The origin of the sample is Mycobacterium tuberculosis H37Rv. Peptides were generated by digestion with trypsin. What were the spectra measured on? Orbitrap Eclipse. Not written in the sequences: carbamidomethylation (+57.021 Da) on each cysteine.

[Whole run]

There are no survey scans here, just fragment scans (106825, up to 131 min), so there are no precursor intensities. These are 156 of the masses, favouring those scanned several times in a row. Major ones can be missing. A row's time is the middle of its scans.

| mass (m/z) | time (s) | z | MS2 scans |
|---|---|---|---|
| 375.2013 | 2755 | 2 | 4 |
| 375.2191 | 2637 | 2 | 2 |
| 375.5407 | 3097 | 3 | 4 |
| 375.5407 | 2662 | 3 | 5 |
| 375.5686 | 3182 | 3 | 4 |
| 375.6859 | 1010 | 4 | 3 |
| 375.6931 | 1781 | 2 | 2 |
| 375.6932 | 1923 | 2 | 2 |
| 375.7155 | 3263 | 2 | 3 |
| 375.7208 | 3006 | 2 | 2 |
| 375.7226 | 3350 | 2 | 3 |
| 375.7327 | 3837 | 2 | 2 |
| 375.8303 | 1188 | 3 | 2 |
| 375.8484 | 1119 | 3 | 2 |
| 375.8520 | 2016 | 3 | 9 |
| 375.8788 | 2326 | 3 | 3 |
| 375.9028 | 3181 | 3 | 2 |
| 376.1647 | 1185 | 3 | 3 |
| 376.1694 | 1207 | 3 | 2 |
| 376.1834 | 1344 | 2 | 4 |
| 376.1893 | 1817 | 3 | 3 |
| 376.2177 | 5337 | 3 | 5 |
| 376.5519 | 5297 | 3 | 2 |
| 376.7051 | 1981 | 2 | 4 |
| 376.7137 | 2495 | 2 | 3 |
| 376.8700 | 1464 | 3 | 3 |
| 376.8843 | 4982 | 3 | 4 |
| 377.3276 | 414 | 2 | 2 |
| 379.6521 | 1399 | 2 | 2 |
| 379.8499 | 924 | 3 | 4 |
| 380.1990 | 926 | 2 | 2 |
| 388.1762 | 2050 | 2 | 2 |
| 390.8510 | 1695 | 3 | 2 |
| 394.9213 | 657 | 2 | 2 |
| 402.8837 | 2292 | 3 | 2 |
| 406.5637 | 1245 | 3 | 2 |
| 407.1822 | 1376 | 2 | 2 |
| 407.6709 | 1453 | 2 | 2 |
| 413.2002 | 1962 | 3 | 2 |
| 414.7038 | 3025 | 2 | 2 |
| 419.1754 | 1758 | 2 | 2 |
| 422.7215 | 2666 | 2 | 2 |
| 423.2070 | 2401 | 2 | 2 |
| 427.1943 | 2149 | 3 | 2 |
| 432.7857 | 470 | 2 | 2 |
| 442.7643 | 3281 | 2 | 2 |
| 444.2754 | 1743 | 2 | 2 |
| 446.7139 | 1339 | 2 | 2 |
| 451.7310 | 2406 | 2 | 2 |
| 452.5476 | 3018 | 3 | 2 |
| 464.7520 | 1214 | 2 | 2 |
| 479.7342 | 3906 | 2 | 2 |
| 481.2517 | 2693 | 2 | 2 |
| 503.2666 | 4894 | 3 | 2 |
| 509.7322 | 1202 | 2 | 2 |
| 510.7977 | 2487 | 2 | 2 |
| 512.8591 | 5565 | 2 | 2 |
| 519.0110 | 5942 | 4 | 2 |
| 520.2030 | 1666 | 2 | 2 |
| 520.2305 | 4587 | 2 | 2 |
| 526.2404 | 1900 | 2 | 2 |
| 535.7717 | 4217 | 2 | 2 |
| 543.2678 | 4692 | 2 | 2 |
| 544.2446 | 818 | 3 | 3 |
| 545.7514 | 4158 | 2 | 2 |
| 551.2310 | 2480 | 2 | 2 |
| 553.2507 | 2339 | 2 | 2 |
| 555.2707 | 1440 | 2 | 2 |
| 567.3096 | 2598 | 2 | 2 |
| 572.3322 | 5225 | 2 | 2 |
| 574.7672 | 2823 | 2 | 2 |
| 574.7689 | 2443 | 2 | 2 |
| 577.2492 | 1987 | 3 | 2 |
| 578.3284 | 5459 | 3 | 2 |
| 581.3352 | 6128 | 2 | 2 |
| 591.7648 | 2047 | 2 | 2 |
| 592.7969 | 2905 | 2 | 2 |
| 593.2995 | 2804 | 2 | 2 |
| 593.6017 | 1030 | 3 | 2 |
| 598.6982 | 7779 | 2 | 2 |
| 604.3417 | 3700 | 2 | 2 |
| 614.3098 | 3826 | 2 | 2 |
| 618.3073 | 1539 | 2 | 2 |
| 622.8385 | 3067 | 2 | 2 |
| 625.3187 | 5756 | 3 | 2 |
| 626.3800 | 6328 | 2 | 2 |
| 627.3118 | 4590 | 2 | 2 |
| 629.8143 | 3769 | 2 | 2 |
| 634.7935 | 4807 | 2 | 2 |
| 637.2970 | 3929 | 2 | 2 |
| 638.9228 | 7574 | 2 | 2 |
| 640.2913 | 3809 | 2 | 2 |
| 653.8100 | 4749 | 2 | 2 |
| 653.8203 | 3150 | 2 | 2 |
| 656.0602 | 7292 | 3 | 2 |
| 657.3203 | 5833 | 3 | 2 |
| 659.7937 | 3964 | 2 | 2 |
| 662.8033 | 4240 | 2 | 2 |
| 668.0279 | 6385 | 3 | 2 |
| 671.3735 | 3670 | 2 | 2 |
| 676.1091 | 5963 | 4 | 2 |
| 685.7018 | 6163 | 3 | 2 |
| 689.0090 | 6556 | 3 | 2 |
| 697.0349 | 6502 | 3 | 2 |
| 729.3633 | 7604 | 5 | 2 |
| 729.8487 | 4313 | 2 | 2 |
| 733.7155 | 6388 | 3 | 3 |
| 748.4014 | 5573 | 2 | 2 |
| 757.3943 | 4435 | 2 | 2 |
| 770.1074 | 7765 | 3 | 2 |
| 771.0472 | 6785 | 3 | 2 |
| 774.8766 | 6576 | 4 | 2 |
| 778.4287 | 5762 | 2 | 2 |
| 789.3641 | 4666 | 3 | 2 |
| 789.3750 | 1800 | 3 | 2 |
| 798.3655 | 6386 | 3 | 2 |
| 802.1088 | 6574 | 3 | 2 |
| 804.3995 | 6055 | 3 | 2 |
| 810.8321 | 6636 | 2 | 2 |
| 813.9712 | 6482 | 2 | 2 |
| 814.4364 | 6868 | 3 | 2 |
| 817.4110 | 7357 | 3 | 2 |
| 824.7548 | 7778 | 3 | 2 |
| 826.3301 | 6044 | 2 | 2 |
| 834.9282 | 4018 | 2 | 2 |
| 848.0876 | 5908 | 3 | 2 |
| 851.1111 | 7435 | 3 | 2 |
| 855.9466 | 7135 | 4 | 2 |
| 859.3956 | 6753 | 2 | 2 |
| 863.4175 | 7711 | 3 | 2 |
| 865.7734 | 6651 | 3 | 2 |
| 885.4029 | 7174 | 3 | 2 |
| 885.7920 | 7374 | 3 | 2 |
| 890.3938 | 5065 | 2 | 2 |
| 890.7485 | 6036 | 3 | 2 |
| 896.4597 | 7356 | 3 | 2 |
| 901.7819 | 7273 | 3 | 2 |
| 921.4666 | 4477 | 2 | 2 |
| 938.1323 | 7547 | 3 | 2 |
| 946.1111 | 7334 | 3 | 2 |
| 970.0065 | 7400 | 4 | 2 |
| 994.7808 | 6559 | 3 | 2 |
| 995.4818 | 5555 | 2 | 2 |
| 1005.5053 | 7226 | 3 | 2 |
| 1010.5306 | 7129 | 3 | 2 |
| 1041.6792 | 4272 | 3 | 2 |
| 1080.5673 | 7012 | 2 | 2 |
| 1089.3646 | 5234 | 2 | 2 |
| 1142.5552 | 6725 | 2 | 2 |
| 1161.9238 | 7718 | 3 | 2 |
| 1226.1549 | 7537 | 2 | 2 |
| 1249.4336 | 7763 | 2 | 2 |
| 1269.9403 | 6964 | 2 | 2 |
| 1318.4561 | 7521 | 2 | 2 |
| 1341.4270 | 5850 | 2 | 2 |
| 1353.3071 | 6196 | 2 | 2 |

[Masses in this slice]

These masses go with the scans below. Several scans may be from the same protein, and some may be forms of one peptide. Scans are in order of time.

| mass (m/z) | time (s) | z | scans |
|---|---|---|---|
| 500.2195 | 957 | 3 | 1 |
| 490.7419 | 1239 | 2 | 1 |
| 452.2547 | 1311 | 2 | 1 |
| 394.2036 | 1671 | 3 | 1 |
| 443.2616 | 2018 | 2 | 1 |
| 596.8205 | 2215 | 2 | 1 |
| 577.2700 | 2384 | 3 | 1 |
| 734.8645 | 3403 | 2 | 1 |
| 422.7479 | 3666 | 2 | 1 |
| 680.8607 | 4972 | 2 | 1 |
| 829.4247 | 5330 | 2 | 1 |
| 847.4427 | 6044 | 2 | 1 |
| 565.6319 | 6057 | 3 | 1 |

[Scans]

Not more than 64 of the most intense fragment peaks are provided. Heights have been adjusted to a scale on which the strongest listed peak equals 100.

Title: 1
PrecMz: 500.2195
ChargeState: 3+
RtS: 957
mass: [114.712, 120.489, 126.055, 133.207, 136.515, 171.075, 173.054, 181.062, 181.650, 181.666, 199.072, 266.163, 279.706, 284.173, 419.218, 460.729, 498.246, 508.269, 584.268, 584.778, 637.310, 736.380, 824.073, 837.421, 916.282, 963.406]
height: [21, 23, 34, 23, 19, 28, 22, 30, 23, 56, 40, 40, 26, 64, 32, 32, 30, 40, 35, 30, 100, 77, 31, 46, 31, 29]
Best match: ESDGDGTTVESHHK
Confidence in the match: confident, 99%
From: Cytochrome bc1 complex Rieske iron-sulfur subunit (qcrA, P9WH23)
Peaks accounted for: 199.072 is b2-H2O, 266.163 is y2-H2O, 284.173 is y2, 419.218 is y7^2, 460.729 is y8-H2O^2, 498.246 is y9^2, 508.269 is y4, 584.268 is y11^2, 637.310 is y5, 736.380 is y6, 837.421 is y7

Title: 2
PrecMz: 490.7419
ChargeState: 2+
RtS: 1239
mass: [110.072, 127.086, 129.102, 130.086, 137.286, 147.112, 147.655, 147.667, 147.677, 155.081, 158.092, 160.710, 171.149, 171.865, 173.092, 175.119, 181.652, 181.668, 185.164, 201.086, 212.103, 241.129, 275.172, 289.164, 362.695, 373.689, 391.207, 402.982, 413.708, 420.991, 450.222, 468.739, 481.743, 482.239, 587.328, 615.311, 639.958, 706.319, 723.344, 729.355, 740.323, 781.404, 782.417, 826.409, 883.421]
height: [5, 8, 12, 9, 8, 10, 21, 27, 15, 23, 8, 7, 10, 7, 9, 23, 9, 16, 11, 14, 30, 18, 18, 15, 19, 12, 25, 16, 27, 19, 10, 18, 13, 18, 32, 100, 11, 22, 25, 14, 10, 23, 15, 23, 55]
Best match: PGPNPQDGAK
Confidence in the match: confident, 98%
From: Cytochrome bc1 complex Rieske iron-sulfur subunit (qcrA, P9WH23)
Peaks accounted for: 127.086 is a2, 129.102 is y1-H2O, 130.086 is y1-NH3, 147.112 is y1, 155.081 is b2, 212.103 is internal PN, 275.172 is y3, 413.708 is y8^2, 481.743 is parent-H2O^2, 615.311 is y6, 706.319 is b7, 729.355 is y7, 826.409 is y8, 883.421 is y9

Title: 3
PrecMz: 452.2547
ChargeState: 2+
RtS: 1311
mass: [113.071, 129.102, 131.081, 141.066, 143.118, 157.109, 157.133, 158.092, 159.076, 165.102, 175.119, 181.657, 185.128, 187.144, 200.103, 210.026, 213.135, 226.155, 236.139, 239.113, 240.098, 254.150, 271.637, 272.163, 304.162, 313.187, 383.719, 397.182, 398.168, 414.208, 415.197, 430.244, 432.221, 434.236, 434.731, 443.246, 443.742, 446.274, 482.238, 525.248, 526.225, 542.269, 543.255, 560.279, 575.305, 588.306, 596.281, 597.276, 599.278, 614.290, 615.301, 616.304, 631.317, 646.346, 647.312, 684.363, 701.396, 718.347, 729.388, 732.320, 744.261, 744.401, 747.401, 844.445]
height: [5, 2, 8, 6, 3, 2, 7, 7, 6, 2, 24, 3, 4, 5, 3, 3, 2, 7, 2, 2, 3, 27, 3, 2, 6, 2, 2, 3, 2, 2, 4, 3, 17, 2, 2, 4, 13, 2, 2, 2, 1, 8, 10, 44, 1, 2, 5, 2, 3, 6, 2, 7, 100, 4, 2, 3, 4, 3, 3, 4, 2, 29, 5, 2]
Best match: RTAESALR
Confidence in the match: confident, 99%
From: Peptide methionine sulfoxide reductase MsrA (msrA, P9WJM5)
Peaks accounted for: 157.109 is y1-H2O, 158.092 is y1-NH3, 175.119 is y1, 443.246 is parent-H2O^2, 443.742 is parent-NH3^2, 446.274 is y4, 575.305 is y5, 588.306 is a6, 599.278 is b6-NH3, 616.304 is b6, 646.346 is y6, 701.396 is a7, 729.388 is b7, 747.401 is y7
Likely also present: GTLAQQER (2+), giving 159.076 is b2, 304.162 is y2, 432.221 is y3, 560.279 is y4, 631.317 is y5, 744.401 is y6

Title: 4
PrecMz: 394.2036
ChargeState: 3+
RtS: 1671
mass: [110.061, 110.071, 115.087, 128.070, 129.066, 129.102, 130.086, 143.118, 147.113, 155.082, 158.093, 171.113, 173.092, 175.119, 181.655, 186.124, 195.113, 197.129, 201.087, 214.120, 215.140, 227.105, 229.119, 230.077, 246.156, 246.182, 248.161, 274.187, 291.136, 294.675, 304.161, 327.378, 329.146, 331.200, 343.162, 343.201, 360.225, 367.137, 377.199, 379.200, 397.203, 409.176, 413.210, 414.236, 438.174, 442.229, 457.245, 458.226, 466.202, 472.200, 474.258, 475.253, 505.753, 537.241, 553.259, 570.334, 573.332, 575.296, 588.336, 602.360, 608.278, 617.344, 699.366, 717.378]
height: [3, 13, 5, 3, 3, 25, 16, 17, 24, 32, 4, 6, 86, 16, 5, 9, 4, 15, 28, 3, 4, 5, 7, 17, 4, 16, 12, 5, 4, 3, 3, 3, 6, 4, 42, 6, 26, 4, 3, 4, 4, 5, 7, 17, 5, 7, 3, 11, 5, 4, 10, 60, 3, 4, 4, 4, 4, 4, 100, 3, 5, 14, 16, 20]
Best match: VAAGGHDVPETK
Confidence in the match: confident, 99%
From: UDP-N-acetylglucosamine kinase (Rv0366c, O53701)
Peaks accounted for: 110.071 is imm(H), 129.102 is y1-H2O, 130.086 is y1-NH3, 143.118 is a2, 147.113 is y1, 171.113 is b2, 229.119 is y4-NH3^2, 248.161 is y2, 377.199 is y3, 413.210 is y7^2, 458.226 is b10-H2O^2, 474.258 is y4, 505.753 is y10^2, 573.332 is y5, 608.278 is b7
Likely also present: AEIDNVK (2+), giving 201.087 is b2, 246.182 is y2, 360.225 is y3, 475.253 is y4, 588.336 is y5, 717.378 is y6

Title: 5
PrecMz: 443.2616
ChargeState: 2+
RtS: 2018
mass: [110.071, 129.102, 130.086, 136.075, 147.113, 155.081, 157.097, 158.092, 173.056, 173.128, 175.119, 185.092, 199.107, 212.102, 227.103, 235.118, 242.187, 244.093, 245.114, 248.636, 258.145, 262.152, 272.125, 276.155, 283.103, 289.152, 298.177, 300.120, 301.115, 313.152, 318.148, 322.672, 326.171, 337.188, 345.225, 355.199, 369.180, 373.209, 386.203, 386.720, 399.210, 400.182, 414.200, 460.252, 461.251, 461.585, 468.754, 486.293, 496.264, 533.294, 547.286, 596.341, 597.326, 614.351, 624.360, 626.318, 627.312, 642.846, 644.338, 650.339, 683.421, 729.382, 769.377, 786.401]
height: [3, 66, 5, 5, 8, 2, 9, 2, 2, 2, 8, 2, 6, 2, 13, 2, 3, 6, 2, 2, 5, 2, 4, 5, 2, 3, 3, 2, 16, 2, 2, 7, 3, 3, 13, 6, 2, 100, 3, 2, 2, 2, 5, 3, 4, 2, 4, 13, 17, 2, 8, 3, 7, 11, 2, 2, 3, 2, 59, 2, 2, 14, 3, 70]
Best match: IKPSDLGR
Confidence in the match: confident, 99%
From: Cytochrome bc1 complex Rieske iron-sulfur subunit (qcrA, P9WH23)
Peaks accounted for: 158.092 is y1-NH3, 175.119 is y1, 242.187 is b2, 322.672 is y6^2, 345.225 is y3, 386.720 is y7^2, 460.252 is y4, 547.286 is y5, 627.312 is y6-NH3, 644.338 is y6
Likely also present: VGDQLPEK (2+), giving 147.113 is y1, 157.097 is b2, 272.125 is b3, 276.155 is y2, 373.209 is y3, 400.182 is b4, 486.293 is y4, 614.351 is y5, 729.382 is y6, 786.401 is y7

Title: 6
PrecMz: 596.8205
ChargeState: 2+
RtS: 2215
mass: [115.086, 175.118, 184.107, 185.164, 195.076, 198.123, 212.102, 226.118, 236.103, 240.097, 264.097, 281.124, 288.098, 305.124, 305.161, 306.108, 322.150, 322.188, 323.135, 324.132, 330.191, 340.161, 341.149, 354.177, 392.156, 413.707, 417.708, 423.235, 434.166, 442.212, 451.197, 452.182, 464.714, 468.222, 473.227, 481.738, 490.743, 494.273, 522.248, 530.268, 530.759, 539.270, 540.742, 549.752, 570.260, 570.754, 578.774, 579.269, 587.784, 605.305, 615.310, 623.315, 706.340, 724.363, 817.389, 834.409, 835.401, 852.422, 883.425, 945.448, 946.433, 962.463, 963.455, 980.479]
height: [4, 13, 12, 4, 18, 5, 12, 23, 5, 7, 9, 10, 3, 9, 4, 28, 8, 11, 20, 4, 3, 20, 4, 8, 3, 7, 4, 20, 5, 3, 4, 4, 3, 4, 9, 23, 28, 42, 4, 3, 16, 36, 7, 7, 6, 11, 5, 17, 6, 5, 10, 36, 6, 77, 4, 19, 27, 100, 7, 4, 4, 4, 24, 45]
Compared with scan 2, the neutral mass is about 212.16 Da heavier. Shared peaks include that scan's y6, y8^2 and y9.
Best match: IVPGPNPQDGAK
Confidence in the match: fairly confident, 90%
From: Cytochrome bc1 complex Rieske iron-sulfur subunit (qcrA, P9WH23)
Peaks accounted for: 185.164 is a2, 413.707 is y8^2, 442.212 is y9^2, 481.738 is y10-H2O^2, 490.743 is y10^2, 615.310 is y6, 883.425 is y9, 962.463 is y10-H2O, 963.455 is y10-NH3, 980.479 is y10
Likely also present: NPQQTEATFR (2+), giving 175.118 is y1, 212.102 is b2, 322.188 is y2, 340.161 is b3, 423.235 is y3, 468.222 is b4, 494.273 is y4, 623.315 is y5, 724.363 is y6, 852.422 is y7

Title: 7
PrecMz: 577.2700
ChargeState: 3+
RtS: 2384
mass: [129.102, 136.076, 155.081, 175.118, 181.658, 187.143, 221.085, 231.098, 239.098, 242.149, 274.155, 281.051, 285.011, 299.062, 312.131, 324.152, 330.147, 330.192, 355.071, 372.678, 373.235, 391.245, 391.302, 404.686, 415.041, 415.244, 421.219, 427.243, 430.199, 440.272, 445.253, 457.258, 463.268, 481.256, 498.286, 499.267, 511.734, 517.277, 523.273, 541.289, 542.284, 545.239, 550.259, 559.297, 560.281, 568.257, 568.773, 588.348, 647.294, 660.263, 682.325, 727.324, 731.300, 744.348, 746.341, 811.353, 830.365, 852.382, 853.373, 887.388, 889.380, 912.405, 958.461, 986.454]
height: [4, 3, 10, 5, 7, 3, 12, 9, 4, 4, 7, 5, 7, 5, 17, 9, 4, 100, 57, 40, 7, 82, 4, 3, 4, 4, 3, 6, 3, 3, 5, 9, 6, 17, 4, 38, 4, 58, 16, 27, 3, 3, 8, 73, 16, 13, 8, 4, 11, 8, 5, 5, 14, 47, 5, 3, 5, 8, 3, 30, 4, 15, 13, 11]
Best match: SRADDDAVGVPPTCGGR
Confidence in the match: confident, 99%
From: Cytochrome bc1 complex Rieske iron-sulfur subunit (qcrA, P9WH23)
Peaks accounted for: 175.118 is y1, 324.152 is y6^2, 372.678 is y7^2, 430.199 is b4, 545.239 is b5, 647.294 is y6, 660.263 is b6, 727.324 is y7-NH3, 731.300 is b7, 744.348 is y7, 830.365 is b8, 887.388 is b9, 958.461 is a10, 986.454 is b10

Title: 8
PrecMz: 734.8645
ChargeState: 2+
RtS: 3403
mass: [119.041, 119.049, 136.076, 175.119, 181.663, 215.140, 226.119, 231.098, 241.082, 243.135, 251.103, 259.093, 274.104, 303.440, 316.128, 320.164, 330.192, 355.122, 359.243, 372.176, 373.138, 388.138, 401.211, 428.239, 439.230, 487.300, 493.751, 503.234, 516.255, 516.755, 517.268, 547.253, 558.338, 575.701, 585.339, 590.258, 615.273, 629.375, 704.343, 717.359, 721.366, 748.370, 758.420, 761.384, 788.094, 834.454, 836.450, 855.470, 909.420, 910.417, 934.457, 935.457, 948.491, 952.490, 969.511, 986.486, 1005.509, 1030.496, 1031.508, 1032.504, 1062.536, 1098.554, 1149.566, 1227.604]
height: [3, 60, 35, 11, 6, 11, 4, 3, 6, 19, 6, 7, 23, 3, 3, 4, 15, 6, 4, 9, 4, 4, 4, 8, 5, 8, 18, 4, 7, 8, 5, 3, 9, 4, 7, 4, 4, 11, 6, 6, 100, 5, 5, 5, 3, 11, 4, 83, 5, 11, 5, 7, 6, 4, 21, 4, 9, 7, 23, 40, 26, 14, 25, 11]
Best match: VGYSGGNIPNATYR
Confidence in the match: confident, 99%
From: Peptide methionine sulfoxide reductase MsrA (msrA, P9WJM5)
Peaks accounted for: 136.076 is imm(Y), 175.119 is y1, 316.128 is internal SGGN, 320.164 is b3, 439.230 is y3, 503.234 is b6-H2O, 547.253 is internal PNATY, 704.343 is y6-NH3, 721.366 is y6, 748.370 is b8, 834.454 is y7, 948.491 is y8, 1005.509 is y9, 1030.496 is b11, 1062.536 is y10, 1149.566 is y11

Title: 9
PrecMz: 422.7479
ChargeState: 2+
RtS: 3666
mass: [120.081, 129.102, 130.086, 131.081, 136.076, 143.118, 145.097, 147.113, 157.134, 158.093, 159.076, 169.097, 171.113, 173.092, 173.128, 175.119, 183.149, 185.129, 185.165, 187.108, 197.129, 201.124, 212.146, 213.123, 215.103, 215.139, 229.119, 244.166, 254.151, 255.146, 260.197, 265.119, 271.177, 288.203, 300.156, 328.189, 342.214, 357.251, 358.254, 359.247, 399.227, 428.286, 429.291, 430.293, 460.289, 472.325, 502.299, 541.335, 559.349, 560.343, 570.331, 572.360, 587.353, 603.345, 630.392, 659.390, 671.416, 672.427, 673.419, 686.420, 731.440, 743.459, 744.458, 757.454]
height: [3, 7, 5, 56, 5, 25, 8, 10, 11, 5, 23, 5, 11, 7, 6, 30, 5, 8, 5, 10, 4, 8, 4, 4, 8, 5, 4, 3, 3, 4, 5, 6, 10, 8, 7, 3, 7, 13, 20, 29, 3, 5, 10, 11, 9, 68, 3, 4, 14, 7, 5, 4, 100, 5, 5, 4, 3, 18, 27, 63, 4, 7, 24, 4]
Best match: SAVDLALR
Confidence in the match: confident, 99%
From: Antitoxin VapB15 (vapB15, P9WLM7)
Peaks accounted for: 131.081 is a2, 143.118 is internal AV-CO, 157.134 is internal LA-CO, 158.093 is y1-NH3, 159.076 is b2, 171.113 is internal AV, 175.119 is y1, 185.129 is internal LA, 187.108 is internal VD-CO, 201.124 is internal DL-CO, 215.103 is internal VD, 229.119 is internal DL, 271.177 is y2-NH3, 288.203 is y2, 300.156 is internal DLA, 328.189 is internal VDL, 342.214 is y3-NH3, 399.227 is internal AVDL, 472.325 is y4, 570.331 is y5-NH3, 587.353 is y5, 686.420 is y6, 757.454 is y7

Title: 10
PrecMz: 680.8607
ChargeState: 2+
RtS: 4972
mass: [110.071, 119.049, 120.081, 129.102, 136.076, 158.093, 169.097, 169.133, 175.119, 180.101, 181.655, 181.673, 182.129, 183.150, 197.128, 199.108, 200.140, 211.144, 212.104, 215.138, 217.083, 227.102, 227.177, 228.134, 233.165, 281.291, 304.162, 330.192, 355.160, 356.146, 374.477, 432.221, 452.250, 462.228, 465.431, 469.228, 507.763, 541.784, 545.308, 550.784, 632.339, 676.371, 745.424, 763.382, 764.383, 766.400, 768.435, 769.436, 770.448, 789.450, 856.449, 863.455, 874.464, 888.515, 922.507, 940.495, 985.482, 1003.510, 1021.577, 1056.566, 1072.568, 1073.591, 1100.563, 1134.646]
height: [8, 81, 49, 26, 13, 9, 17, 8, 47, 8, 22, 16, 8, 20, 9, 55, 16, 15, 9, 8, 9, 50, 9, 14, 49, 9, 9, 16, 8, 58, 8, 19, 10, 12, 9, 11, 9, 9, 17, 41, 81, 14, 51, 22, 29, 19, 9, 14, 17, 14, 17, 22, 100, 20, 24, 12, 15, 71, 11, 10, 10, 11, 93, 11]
Best match: FIPEEISIQER
Confidence in the match: confident, 99%
From: Cytochrome bc1 complex Rieske iron-sulfur subunit (qcrA, P9WH23)
Peaks accounted for: 120.081 is imm(F), 158.093 is y1-NH3, 175.119 is y1, 183.150 is internal IP-CO, 199.108 is internal PE-CO, 211.144 is internal IP, 227.102 is internal PE, 233.165 is a2, 304.162 is y2, 356.146 is internal PEE, 432.221 is y3, 469.228 is internal IPEE, 541.784 is y9-H2O^2, 545.308 is y4, 550.784 is y9^2, 632.339 is y5, 745.424 is y6, 856.449 is y7-H2O, 874.464 is y7, 1003.510 is y8, 1100.563 is y9

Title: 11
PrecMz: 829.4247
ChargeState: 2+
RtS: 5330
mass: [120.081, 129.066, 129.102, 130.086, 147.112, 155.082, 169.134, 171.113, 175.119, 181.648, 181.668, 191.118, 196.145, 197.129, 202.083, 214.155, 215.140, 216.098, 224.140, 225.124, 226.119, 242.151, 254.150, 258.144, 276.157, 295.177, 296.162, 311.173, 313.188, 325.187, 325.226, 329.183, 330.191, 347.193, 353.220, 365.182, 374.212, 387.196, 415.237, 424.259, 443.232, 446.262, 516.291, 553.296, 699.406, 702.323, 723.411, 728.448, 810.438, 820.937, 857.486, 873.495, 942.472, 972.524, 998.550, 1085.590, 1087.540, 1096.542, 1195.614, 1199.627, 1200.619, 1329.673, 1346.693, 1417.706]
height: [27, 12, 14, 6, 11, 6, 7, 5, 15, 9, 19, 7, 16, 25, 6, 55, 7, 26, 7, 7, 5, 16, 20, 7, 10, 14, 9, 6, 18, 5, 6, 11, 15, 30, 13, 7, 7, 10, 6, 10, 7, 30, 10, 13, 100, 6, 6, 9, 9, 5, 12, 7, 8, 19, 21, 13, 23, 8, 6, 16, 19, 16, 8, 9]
Best match: TNIEIDDELVAAAQR
Confidence in the match: confident, 99%
From: Antitoxin VapB15 (vapB15, P9WLM7)
Peaks accounted for: 175.119 is y1, 216.098 is b2, 311.173 is b3-H2O, 329.183 is b3, 374.212 is y3, 516.291 is y5, 553.296 is b5-H2O, 728.448 is y7, 857.486 is y8, 972.524 is y9, 1087.540 is y10, 1200.619 is y11, 1329.673 is y12
Likely also present: QIAFNSGLEPGVVAEK (2+), giving 147.112 is y1, 242.151 is b2, 276.157 is y2, 313.188 is b3, 347.193 is y3, 446.262 is y4, 699.406 is y7, 998.550 is y10, 1085.590 is y11, 1199.627 is y12, 1346.693 is y13

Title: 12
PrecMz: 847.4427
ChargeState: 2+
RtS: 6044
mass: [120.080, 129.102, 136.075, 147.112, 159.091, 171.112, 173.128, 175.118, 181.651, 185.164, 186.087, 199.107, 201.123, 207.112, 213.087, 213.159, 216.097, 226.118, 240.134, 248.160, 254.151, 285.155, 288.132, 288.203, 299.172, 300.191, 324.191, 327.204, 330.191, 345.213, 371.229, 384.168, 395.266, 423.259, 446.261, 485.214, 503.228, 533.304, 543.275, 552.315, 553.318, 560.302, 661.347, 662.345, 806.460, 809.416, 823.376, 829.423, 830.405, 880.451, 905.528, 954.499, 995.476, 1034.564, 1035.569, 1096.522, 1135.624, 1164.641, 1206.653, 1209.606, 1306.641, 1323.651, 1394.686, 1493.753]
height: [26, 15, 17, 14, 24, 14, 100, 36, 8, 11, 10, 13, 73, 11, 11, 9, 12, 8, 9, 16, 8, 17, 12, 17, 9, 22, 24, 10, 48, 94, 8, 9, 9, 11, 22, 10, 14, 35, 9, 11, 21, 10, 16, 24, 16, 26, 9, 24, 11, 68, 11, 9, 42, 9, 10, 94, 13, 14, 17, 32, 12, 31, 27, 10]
Best match: TVVANLTDAFEGSTIR
Confidence in the match: confident, 99%
From: Cytochrome bc1 complex Rieske iron-sulfur subunit (qcrA, P9WH23)
Peaks accounted for: 120.080 is imm(F), 171.112 is internal VA, 173.128 is a2, 175.118 is y1, 186.087 is internal AN, 201.123 is b2, 285.155 is internal VAN, 288.203 is y2, 299.172 is internal ANL, 300.191 is b3, 371.229 is b4, 533.304 is y5, 662.345 is y6, 809.416 is y7, 880.451 is y8, 995.476 is y9, 1096.522 is y10, 1209.606 is y11, 1323.651 is y12, 1394.686 is y13, 1493.753 is y14

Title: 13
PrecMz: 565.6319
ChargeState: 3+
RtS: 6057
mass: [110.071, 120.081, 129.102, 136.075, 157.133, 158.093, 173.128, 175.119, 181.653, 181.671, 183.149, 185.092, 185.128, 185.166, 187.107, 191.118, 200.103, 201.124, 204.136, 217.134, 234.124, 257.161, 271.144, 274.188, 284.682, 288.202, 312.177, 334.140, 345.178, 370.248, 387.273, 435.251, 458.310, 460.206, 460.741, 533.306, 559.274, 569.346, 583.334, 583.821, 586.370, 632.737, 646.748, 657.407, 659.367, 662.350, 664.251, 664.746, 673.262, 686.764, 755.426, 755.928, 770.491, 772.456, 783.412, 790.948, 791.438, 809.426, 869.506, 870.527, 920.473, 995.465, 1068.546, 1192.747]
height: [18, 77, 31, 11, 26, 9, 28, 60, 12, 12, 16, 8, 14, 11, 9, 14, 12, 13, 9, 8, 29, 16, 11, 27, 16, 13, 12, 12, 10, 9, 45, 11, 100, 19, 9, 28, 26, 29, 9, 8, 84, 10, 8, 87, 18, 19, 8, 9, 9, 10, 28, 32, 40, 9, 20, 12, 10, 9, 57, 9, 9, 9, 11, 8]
Best match: TVVANLTDAFEGSTIR at M+1
Confidence in the match: fairly confident, 90%
From: Cytochrome bc1 complex Rieske iron-sulfur subunit (qcrA, P9WH23)
Peaks accounted for: 120.081 is imm(F), 158.093 is y1-NH3, 173.128 is a2, 175.119 is y1, 201.124 is b2, 288.202 is y2, 533.306 is y5, 662.350 is y6, 809.426 is y7, 995.465 is y9

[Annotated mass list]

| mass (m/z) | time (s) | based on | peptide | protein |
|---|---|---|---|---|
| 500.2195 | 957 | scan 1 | ESDGDGTTVESHHK | qcrA |
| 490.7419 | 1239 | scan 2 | PGPNPQDGAK | qcrA |
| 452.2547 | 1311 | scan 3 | RTAESALR | msrA |
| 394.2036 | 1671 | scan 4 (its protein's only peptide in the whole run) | VAAGGHDVPETK | UDP-N-acetylglucosamine kinase (O53701) (rests on one peptide) |
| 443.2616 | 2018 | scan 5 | IKPSDLGR | qcrA |
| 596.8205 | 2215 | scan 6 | IVPGPNPQDGAK | qcrA |
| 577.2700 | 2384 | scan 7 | SRADDDAVGVPPTCGGR | qcrA |
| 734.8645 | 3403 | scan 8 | VGYSGGNIPNATYR | msrA |
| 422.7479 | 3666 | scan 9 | SAVDLALR | vapB15 |
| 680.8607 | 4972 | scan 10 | FIPEEISIQER | qcrA |
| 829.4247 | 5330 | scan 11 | TNIEIDDELVAAAQR | vapB15 |
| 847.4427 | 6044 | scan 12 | TVVANLTDAFEGSTIR | qcrA |
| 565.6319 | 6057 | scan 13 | TVVANLTDAFEGSTIR at M+1 | qcrA |

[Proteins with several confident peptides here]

- Scans 1, 2, 5, 6, 7, 10, 12 and 13: 7 peptides of Cytochrome bc1 complex Rieske iron-sulfur subunit (qcrA, P9WH23). These scans cover residues 2-18, 26-37, 161-171, 183-198, 294-307 and 324-331 of its 429 residues.
- Scans 3 and 8: 2 peptides of Peptide methionine sulfoxide reductase MsrA (msrA, P9WJM5). These scans cover residues 32-45 and 166-173 of its 182 residues.
- Scans 9 and 11: 2 peptides of Antitoxin VapB15 (vapB15, P9WLM7). These scans cover residues 9-23 and 32-39 of its 80 residues.